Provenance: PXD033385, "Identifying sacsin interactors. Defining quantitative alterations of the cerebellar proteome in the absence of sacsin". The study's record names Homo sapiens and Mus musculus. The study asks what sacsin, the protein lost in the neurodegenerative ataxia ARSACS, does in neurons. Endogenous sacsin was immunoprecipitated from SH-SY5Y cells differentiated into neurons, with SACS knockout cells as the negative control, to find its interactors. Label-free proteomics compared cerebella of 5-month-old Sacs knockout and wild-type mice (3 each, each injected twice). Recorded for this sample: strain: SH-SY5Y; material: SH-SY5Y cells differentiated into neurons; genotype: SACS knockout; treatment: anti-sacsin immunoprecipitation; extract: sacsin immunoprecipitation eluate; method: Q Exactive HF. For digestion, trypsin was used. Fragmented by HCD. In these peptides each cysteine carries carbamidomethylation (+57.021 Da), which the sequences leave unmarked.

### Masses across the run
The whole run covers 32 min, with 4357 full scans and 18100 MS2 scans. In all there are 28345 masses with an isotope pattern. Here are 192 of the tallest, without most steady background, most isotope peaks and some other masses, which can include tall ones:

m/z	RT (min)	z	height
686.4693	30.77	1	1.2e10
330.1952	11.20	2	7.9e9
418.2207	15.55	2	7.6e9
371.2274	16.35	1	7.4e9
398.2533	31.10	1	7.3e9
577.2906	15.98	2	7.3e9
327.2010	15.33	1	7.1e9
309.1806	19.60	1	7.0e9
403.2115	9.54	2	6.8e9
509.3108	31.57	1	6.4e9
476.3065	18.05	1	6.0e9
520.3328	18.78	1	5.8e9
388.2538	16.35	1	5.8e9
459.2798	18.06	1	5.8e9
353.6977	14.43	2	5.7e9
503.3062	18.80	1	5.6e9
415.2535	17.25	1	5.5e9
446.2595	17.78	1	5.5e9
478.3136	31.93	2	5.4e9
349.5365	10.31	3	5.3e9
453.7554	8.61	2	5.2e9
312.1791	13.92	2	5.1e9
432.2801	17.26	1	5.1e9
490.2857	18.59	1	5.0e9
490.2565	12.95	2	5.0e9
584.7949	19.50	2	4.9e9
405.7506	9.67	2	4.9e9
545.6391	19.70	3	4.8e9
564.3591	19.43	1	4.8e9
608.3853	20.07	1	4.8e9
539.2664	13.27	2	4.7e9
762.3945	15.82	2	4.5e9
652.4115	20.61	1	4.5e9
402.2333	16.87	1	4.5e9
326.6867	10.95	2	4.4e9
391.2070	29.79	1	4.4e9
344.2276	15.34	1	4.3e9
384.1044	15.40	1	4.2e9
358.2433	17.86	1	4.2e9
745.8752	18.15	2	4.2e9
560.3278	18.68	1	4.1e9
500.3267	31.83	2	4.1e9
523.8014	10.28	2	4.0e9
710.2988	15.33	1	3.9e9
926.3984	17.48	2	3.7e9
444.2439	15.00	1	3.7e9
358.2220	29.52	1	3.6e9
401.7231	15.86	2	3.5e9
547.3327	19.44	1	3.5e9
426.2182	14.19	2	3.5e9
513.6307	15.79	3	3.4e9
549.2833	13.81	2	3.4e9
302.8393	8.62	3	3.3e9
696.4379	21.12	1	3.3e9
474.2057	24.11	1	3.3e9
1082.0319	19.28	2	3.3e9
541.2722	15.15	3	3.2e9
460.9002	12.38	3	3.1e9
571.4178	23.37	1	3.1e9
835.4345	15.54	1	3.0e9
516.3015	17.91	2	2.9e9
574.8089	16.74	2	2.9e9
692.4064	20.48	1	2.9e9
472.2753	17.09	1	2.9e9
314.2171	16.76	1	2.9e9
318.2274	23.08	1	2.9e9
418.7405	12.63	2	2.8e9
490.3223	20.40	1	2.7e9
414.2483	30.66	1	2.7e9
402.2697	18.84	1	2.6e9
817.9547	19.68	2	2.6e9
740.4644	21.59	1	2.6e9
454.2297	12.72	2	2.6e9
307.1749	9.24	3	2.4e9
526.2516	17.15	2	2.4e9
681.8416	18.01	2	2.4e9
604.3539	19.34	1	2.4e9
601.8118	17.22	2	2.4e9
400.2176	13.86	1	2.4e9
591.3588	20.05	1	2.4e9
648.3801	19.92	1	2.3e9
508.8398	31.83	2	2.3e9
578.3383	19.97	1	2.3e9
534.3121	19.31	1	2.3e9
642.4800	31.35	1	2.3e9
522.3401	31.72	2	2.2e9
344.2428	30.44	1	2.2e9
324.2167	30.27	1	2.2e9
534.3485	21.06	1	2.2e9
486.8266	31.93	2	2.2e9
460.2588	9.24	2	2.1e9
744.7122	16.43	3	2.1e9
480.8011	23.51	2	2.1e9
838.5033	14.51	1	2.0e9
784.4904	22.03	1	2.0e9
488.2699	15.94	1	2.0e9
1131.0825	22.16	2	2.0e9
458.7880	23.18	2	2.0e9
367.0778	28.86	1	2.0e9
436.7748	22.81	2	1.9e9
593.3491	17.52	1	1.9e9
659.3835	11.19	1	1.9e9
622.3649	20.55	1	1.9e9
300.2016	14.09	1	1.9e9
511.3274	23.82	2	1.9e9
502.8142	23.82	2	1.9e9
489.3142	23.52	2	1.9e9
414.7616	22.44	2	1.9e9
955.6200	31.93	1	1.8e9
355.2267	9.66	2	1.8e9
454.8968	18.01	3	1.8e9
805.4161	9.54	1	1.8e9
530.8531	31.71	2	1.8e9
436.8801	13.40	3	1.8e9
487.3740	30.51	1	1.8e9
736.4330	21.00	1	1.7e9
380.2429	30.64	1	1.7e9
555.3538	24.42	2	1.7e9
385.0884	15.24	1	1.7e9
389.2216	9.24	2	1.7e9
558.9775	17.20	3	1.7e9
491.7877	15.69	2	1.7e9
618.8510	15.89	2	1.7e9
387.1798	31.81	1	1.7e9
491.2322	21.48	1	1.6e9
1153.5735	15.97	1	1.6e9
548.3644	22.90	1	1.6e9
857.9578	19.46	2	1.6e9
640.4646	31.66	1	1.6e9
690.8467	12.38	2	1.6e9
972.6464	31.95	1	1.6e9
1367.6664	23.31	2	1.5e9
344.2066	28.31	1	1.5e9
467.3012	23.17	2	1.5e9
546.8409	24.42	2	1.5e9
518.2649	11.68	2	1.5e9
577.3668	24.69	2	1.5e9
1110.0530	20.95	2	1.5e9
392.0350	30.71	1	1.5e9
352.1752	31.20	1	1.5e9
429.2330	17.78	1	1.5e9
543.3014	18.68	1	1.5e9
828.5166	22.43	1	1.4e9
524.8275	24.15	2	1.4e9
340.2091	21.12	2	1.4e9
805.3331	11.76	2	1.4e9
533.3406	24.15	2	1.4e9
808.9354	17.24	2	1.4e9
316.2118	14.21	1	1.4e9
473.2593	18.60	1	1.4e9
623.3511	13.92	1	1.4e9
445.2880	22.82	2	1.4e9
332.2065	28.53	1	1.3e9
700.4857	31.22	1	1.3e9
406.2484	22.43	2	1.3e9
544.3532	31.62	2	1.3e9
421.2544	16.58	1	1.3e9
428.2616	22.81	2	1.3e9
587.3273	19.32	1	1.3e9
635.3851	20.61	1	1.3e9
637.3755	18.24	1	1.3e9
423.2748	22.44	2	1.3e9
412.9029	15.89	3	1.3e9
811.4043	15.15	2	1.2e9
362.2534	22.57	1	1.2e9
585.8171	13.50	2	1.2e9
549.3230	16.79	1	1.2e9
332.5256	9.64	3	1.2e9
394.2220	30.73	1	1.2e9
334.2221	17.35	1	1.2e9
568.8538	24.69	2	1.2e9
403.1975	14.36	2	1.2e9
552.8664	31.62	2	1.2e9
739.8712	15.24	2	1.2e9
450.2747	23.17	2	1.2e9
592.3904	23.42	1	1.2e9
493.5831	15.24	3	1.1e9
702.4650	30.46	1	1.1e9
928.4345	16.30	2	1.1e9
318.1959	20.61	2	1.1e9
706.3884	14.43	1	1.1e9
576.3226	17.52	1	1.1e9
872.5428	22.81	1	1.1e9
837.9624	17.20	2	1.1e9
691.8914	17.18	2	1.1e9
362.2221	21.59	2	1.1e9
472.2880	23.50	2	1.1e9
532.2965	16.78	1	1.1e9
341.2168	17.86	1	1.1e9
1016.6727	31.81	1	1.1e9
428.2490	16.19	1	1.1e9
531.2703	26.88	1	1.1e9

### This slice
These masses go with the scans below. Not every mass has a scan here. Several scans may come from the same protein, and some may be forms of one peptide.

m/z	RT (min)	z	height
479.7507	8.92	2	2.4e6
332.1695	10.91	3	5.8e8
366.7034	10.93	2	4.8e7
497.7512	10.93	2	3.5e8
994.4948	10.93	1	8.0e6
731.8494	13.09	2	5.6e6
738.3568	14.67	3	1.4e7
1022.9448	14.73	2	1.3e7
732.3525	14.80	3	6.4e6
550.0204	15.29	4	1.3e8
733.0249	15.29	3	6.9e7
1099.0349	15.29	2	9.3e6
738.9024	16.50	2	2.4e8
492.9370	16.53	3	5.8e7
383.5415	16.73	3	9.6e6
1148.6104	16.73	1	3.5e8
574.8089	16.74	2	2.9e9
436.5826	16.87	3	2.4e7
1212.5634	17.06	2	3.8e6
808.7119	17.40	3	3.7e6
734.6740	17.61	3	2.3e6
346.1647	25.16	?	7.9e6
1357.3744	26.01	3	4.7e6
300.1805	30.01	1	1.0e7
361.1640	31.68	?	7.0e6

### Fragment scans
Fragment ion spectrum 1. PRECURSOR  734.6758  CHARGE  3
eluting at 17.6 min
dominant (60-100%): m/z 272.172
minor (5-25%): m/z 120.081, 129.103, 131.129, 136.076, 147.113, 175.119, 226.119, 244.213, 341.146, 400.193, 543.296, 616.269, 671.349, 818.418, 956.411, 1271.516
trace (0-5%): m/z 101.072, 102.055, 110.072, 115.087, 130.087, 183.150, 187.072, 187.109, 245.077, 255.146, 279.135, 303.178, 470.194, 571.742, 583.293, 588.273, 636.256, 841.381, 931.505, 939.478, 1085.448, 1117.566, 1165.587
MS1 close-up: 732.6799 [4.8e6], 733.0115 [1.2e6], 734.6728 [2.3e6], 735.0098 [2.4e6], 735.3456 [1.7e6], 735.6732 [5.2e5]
Peptide call: GARN(+0.98)SEPQDEGELFQGVDPR (0.95)
From: Neurosecretory protein VGF (VGF, O15240)
Identified fragments:
175.119	y1
272.172	y2
671.349	y6
818.418	y7
931.505	y8
1117.566	y10
400.193	b4
616.269	b6
841.381	b8
956.411	b9
1085.448	b10
571.742	b11^2
1271.516	b12
636.256	b12^2
255.146	y2-NH3
101.072	a2
588.273	a6
187.072	int(EG)
226.119	int(PQ)
245.077	int(DE)
341.146	int(PQD)
102.055	imm. E
120.081	imm. F

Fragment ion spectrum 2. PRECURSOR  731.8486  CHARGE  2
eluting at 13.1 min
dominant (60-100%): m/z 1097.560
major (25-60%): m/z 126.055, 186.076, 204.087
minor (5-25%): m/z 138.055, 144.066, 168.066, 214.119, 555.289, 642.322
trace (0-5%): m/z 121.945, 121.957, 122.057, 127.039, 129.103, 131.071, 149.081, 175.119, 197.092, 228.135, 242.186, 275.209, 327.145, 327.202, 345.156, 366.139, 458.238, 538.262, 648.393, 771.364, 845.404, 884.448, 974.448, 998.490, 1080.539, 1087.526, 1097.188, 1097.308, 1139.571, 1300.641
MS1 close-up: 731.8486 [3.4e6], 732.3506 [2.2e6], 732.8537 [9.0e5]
Peptide call: VNLES(+365.13)PGPER (0.90)
From: Neurosecretory protein VGF (VGF, O15240)
Identified fragments:
175.119	y1
458.238	y4
555.289	y5
642.322	y6
771.364	y7
884.448	y8
998.490	y9
214.119	b2
327.202	b3
538.262	y5-NH3
197.092	b2-NH3
138.055	HexNAc fragment oxonium
144.066	HexNAc fragment oxonium
168.066	HexNAc-2H2O oxonium
186.076	HexNAc-H2O oxonium
204.087	HexNAc oxonium
366.139	HexHexNAc oxonium
1097.560	Y0
1300.641	Y1
228.135	int(NL)

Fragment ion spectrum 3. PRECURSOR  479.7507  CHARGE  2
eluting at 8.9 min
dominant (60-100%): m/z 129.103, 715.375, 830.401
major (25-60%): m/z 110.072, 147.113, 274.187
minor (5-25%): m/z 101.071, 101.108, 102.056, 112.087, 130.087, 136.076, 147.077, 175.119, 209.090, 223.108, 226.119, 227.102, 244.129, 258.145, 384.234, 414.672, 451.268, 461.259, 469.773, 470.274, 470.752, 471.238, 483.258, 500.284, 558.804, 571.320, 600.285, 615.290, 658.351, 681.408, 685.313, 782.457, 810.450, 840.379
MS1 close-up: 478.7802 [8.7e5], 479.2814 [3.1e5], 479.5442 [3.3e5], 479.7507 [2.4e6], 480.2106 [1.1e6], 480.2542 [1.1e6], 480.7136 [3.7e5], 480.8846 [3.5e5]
Peptide call: KDGSAPEVR (0.99)
From: Neurosecretory protein VGF (VGF, O15240)
Identified fragments:
175.119	y1
274.187	y2
500.284	y4
571.320	y5
658.351	y6
715.375	y7
830.401	y8
244.129	b2
685.313	b7
483.258	y4-NH3
226.119	b2-H2O
227.102	b2-NH3
101.108	a1
471.238	parent-NH3^2
102.056	imm. E
112.087	imm. R-NH3

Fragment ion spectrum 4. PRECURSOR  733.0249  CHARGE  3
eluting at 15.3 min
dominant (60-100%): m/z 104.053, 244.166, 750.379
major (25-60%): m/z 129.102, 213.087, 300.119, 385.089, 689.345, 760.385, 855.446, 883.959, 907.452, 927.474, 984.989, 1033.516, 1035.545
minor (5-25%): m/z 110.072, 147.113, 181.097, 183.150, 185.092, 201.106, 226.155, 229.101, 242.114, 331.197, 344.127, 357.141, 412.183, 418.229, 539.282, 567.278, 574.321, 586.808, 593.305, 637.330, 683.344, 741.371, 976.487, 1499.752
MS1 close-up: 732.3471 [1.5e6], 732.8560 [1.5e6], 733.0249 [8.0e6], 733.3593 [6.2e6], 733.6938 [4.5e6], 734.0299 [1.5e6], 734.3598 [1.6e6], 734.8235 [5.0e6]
Peptide call: MPDSGPLPETHKFGEGVSSPK (0.99)
From: Neurosecretory protein VGF (VGF, O15240)
Identified fragments:
147.113	y1
244.166	y2
331.197	y3
418.229	y4
574.321	y6
760.385	y8
907.452	y9
1035.545	y10
586.808	y11^2
637.330	y12^2
1499.752	y14
750.379	y14^2
855.446	y16^2
883.959	y17^2
927.474	y18^2
984.989	y19^2
1033.516	y20^2
689.345	y20^3
229.101	b2
344.127	b3
129.102	y1-H2O
226.155	y2-H2O
741.371	y14-H2O^2
201.106	a2
185.092	int(SP)
213.087	int(PD)
242.114	int(SGP)
300.119	int(PDS)
357.141	int(PDSG)
567.278	int(PDSGPL)
593.305	int(PETHK)
104.053	imm. M
110.072	imm. H

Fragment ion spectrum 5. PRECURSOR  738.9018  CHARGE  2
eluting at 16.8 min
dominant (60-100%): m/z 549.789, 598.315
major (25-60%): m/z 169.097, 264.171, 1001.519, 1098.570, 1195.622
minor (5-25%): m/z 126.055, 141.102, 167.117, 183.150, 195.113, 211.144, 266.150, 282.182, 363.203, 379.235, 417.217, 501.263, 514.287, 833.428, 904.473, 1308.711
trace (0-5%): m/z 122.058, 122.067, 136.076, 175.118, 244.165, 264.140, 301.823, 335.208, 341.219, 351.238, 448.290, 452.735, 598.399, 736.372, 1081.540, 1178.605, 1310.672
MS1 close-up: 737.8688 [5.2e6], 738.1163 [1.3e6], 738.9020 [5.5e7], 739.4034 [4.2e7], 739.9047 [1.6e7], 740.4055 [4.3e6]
Peptide call: APLPPPAPSQFQAR (0.99)
From: Neurosecretory protein VGF (VGF, O15240)
Identified fragments:
175.118	y1
736.372	y6
833.428	y7
417.217	y7^2
904.473	y8
452.735	y8^2
1001.519	y9
501.263	y9^2
1098.570	y10
549.789	y10^2
1195.622	y11
598.315	y11^2
1308.711	y12
169.097	b2
282.182	b3
379.235	b4
1081.540	y10-NH3
1178.605	y11-NH3
264.171	b3-H2O
141.102	a2
351.238	a4
167.117	int(PP-CO)
183.150	int(PL-CO)
195.113	int(PP)
211.144	int(PL)
266.150	int(PPA)
363.203	int(PPPA)

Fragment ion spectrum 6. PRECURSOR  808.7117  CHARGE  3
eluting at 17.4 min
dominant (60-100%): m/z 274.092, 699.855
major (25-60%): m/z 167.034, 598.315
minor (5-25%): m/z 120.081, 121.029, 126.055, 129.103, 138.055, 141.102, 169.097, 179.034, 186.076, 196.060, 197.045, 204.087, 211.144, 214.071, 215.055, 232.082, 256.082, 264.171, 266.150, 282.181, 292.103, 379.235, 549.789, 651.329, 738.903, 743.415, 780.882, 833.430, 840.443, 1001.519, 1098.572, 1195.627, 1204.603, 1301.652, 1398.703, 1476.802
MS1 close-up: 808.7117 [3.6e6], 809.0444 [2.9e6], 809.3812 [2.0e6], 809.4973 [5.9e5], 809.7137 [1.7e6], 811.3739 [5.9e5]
Peptide call: no confident match

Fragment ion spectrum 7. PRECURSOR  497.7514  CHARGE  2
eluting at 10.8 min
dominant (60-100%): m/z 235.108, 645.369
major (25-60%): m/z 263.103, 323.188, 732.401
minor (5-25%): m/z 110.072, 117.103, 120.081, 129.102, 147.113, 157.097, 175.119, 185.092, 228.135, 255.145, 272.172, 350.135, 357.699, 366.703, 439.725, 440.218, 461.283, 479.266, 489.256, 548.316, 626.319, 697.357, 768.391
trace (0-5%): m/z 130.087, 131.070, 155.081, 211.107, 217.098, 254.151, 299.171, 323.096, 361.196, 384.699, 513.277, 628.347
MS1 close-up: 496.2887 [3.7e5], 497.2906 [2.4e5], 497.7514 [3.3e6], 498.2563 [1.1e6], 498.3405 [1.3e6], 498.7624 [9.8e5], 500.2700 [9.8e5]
Peptide call: DFSPSSAKR (0.99)
From: Neurosecretory protein VGF (VGF, O15240)
Identified fragments:
175.119	y1
461.283	y4
548.316	y5
645.369	y6
323.188	y6^2
732.401	y7
366.703	y7^2
263.103	b2
350.135	b3
628.347	y6-NH3
357.699	y7-H2O^2
235.108	a2
157.097	int(SP-CO)
185.092	int(SP)
120.081	imm. F

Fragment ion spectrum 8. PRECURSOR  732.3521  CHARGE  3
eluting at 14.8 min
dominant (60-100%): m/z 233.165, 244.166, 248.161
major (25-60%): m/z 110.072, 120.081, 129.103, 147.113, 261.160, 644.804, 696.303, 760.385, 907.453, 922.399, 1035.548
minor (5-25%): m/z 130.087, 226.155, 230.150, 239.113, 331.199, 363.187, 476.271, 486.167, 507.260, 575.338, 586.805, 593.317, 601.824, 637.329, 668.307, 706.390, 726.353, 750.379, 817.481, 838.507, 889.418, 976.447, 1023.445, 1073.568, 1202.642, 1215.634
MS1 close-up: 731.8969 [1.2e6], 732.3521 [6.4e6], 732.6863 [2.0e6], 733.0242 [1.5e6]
Compared with scan 4, this peptide measures about 2.02 Da lighter. Shared peaks include scan 4's y2, y3, y8, y9, y10, y11^2, y12^2 and y14^2.
Peptide call: M(+15.99)PD(-18.01)SGPLPETHKFGEGVSSPK (0.65); M(+15.99)PDS(-18.01)GPLPETHKFGEGVSSPK (0.10); MP(+15.99)D(-18.01)SGPLPETHKFGEGVSSPK (0.05); anything else (0.20)
The fragments leave the site open.
From: Neurosecretory protein VGF (VGF, O15240), if the peptide is right
Identified fragments for the leading candidate:
147.113	y1
244.166	y2
331.199	y3
760.385	y8
907.453	y9
1035.548	y10
586.805	y11^2
637.329	y12^2
750.379	y14^2
486.167	b5
696.303	b7
922.399	b9
1023.445	b10
644.804	b12^2
889.418	b17^2
976.447	b19^2
129.103	y1-H2O
130.087	y1-NH3
226.155	y2-H2O
668.307	a7
726.353	parent-H2O^3
239.113	int(TH)
110.072	imm. H
120.081	imm. F

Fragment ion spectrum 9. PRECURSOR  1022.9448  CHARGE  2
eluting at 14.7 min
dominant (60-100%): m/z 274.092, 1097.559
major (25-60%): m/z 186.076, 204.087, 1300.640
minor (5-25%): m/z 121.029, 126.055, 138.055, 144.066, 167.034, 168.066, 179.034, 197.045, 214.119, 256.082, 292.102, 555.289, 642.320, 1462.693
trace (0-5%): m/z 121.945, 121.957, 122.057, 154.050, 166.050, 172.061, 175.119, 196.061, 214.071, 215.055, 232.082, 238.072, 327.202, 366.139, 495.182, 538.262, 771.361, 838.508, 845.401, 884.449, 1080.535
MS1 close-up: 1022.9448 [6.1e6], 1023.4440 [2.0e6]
Peptide call: VNLES(+947.32)PGPER (0.90)
From: Neurosecretory protein VGF (VGF, O15240)
Identified fragments:
175.119	y1
555.289	y5
642.320	y6
771.361	y7
884.449	y8
214.119	b2
327.202	b3
538.262	y5-NH3
138.055	HexNAc fragment oxonium
144.066	HexNAc fragment oxonium
168.066	HexNAc-2H2O oxonium
186.076	HexNAc-H2O oxonium
204.087	HexNAc oxonium
274.092	NeuAc-H2O oxonium
292.102	NeuAc oxonium
366.139	HexHexNAc oxonium
1097.559	Y0
1300.640	Y1

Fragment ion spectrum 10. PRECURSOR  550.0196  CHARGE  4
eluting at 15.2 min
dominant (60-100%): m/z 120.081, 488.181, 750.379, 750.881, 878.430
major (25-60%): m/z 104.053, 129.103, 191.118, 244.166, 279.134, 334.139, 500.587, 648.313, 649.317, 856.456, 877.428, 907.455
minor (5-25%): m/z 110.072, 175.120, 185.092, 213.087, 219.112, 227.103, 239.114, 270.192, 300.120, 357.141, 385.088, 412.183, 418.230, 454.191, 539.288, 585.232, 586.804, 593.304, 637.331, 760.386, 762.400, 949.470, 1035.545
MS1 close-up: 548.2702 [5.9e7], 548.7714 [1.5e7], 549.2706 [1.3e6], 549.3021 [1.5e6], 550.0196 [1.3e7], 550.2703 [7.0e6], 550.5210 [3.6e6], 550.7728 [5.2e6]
The same neutral mass as scan 4, at another charge and at about the same time. The peaks in common include scan 4's y2, y4, y8, y9, y10, y11^2, y12^2 and y14^2.
Peptide call: MPDSGPLPETHKFGEGVSSPK (0.99)
From: Neurosecretory protein VGF (VGF, O15240)
Identified fragments:
244.166	y2
418.230	y4
760.386	y8
907.455	y9
1035.545	y10
586.804	y11^2
637.331	y12^2
750.379	y14^2
500.587	y14^3
488.181	b5
585.232	b6
129.103	y1-H2O
185.092	int(SP)
213.087	int(PD)
227.103	int(PE)
239.114	int(TH)
300.120	int(PDS)
334.139	int(FGE)
357.141	int(PDSG)
454.191	int(PDSGP)
593.304	int(PETHK)
104.053	imm. M
110.072	imm. H
120.081	imm. F
750.881	y14^2 iso1

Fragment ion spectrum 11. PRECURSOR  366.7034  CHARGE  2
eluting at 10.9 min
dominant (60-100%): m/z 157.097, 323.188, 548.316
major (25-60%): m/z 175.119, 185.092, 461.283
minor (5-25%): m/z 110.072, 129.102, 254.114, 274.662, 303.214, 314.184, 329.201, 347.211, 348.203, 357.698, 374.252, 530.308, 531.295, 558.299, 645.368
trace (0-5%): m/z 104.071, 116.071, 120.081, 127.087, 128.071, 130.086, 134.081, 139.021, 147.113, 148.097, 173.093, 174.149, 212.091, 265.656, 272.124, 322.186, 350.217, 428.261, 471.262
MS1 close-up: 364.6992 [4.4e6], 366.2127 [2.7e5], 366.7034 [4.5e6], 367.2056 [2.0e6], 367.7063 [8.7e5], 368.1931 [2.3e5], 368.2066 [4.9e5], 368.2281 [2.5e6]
Against scan 7, this peptide measures about 262.10 Da lighter. The two peak together, so the shorter may have broken off the longer in the ion source. The peaks in common include that scan's y1, y4, y5, y6 and y6^2.
Peptide call: SPSSAKR (0.99)
From: Neurosecretory protein VGF (VGF, O15240)
Identified fragments:
175.119	y1
303.214	y2
374.252	y3
461.283	y4
548.316	y5
274.662	y5^2
645.368	y6
323.188	y6^2
185.092	b2
272.124	b3
530.308	y5-H2O
265.656	y5-H2O^2
314.184	y6-H2O^2
254.114	b3-H2O
157.097	a2
357.698	parent-H2O^2

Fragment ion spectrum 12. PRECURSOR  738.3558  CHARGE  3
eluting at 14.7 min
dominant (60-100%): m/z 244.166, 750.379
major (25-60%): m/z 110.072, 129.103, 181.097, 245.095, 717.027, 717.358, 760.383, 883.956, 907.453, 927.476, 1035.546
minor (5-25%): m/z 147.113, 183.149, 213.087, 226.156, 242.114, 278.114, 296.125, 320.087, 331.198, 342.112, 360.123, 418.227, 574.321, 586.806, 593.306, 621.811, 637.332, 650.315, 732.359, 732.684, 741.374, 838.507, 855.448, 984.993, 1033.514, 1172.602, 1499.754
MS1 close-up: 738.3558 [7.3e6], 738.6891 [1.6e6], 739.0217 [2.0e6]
Compared with scan 4, this peptide measures about 15.99 Da heavier. The peaks in common include that scan's y12^2, y14, y14^2, y16^2, y17^2, y18^2, y19^2 and y20^2. Shifted by that mass: that scan's b2 to 245.095, b3 to 360.123.
Peptide call: M(+15.99)PDSGPLPETHKFGEGVSSPK (0.99)
From: Neurosecretory protein VGF (VGF, O15240)
Identified fragments:
147.113	y1
244.166	y2
331.198	y3
418.227	y4
574.321	y6
760.383	y8
907.453	y9
1035.546	y10
1172.602	y11
586.806	y11^2
637.332	y12^2
1499.754	y14
750.379	y14^2
855.448	y16^2
883.956	y17^2
927.476	y18^2
984.993	y19^2
1033.514	y20^2
245.095	b2
360.123	b3
129.103	y1-H2O
226.156	y2-H2O
741.374	y14-H2O^2
181.097	b2-CH4SO
296.125	b3-CH4SO
342.112	b3-H2O
650.315	b7-CH4SO
717.027	parent-CH4SO^3
732.359	parent-H2O^3
732.684	parent-NH3^3
213.087	int(PD)
242.114	int(SGP)
593.306	int(PETHK)
110.072	imm. H
717.358	parent-CH4SO^3 iso1

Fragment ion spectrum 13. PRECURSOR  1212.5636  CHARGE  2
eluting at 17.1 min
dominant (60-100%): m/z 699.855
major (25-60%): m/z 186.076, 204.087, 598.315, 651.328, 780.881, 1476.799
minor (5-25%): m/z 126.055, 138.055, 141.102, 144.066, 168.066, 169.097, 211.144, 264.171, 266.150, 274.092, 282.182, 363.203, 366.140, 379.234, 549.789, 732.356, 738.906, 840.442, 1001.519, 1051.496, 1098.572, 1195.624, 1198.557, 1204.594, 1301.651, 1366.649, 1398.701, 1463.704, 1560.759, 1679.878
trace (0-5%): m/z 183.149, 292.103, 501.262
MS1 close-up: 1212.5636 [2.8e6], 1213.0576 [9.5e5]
Peptide call: no reliable match

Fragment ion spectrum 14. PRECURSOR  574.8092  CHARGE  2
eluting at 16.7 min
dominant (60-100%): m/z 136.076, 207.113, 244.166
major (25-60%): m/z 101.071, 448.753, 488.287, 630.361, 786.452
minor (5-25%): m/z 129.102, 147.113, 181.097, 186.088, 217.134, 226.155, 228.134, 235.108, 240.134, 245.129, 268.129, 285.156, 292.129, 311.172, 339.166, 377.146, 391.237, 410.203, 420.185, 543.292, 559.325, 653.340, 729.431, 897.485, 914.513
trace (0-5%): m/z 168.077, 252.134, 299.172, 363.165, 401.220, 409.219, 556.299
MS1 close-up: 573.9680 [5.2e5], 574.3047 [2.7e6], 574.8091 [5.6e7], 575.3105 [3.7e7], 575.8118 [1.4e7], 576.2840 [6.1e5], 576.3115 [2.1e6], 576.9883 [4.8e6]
Peptide call: AYQGVAAPFPK (0.99)
From: Neurosecretory protein VGF (VGF, O15240)
Identified fragments:
147.113	y1
244.166	y2
391.237	y3
488.287	y4
559.325	y5
630.361	y6
729.431	y7
786.452	y8
914.513	y9
235.108	b2
363.165	b3
420.185	b4
129.102	y1-H2O
226.155	y2-H2O
897.485	y9-NH3
207.113	a2
186.088	int(QG)
217.134	int(PF-CO)
228.134	int(GVA)
240.134	int(AAP)
245.129	int(PF)
285.156	int(QGV)
292.129	int(YQ)
299.172	int(GVAA)
101.071	imm. Q
136.076	imm. Y

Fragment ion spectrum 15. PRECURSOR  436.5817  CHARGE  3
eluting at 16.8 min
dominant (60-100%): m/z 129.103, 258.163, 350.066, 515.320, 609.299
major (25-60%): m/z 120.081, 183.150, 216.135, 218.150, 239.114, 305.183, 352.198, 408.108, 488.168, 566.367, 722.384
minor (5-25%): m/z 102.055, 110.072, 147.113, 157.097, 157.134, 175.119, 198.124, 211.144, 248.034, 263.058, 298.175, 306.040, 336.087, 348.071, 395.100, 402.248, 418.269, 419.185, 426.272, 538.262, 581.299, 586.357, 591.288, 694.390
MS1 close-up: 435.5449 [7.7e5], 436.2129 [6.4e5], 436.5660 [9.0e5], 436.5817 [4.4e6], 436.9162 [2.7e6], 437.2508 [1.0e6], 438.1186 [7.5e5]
Peptide call: THLGEALAPLSKA (0.99)
From: Neurosecretory protein VGF (VGF, O15240)
Identified fragments:
218.150	y2
305.183	y3
418.269	y4
515.320	y5
258.163	y5^2
586.357	y6
239.114	b2
352.198	b3
538.262	b5
609.299	b6
722.384	b7
591.288	b6-H2O
694.390	a7
183.150	int(PL-CO)
198.124	int(SK-H2O)
211.144	int(PL)
216.135	int(SK)
298.175	int(PLS)
426.272	int(PLSK)
102.055	imm. E
110.072	imm. H

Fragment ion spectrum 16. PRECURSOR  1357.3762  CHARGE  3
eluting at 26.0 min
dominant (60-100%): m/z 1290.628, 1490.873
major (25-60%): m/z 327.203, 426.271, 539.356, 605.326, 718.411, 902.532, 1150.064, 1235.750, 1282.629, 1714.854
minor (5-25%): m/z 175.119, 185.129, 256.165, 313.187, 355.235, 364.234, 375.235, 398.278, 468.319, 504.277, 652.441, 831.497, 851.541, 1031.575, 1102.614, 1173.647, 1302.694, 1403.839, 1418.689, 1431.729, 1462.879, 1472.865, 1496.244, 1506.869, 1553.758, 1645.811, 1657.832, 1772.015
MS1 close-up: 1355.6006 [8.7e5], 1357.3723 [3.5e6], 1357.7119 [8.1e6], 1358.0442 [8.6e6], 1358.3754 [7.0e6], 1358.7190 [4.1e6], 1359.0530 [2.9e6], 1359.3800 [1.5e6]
Peptide call: ALAAVLLQALDRPASPP(+15.99)APSGSQQGPEEEAAEALLTETVR (0.35); ALAAVLLQALDRPASP(+15.99)PAPSGSQQGPEEEAAEALLTETVR (0.35); anything else (0.30)
The fragments leave the site open.
From: Neurosecretory protein VGF (VGF, O15240), if the peptide is right
Identified fragments for the leading candidate:
175.119	y1
375.235	y3
504.277	y4
605.326	y5
718.411	y6
831.497	y7
902.532	y8
1031.575	y9
1102.614	y10
1173.647	y11
1302.694	y12
1431.729	y13
1657.832	y15
1714.854	y16
1150.064	y22^2
1290.628	y25^2
1496.244	y29^2
1553.758	y30^2
1645.811	y32^2
185.129	b2
256.165	b3
327.203	b4
426.271	b5
539.356	b6
652.441	b7
851.541	b9
1235.750	b12
1403.839	b14
1490.873	b15
1772.015	b18
1472.865	b15-H2O
398.278	a5
1462.879	a15
313.187	int(LQA)
355.235	int(LLQ)

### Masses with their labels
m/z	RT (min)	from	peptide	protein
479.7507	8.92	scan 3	KDGSAPEVR	VGF
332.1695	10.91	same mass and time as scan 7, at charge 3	DFSPSSAKR	VGF
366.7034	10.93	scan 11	SPSSAKR	VGF
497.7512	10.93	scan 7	DFSPSSAKR	VGF
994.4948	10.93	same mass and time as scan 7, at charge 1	DFSPSSAKR	VGF
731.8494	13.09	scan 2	VNLES(+365.13)PGPER	VGF
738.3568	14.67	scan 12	M(+15.99)PDSGPLPETHKFGEGVSSPK	VGF
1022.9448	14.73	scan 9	VNLES(+947.32)PGPER	VGF
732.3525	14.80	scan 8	M(+15.99)PD(-18.01)SGPLPETHKFGEGVSSPK (uncertain)	VGF, if the peptide is right
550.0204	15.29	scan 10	MPDSGPLPETHKFGEGVSSPK	VGF
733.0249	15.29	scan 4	MPDSGPLPETHKFGEGVSSPK	VGF
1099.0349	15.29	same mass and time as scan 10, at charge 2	MPDSGPLPETHKFGEGVSSPK	VGF
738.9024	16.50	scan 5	APLPPPAPSQFQAR	VGF
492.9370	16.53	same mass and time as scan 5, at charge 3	APLPPPAPSQFQAR	VGF
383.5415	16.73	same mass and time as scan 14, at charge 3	AYQGVAAPFPK	VGF
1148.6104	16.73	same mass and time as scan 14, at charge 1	AYQGVAAPFPK	VGF
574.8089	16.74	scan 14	AYQGVAAPFPK	VGF
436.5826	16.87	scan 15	THLGEALAPLSKA	VGF
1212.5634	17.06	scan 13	unknown	-
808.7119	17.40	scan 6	unknown	-
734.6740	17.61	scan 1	GARN(+0.98)SEPQDEGELFQGVDPR	VGF
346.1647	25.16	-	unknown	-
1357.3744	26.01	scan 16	ALAAVLLQALDRPASPP(+15.99)APSGSQQGPEEEAAEALLTETVR (only a guess)	VGF, if the peptide is right
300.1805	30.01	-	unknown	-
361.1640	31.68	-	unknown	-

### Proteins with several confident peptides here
- Scans 1, 2, 3, 4, 5, 7, 9, 10, 11, 12, 14 and 15: 9 peptides of Neurosecretory protein VGF (VGF, O15240). These scans cover residues 52-80, 168-176, 195-204 and 221-278 of its 615 residues. Scans 8 and 16 may belong here too.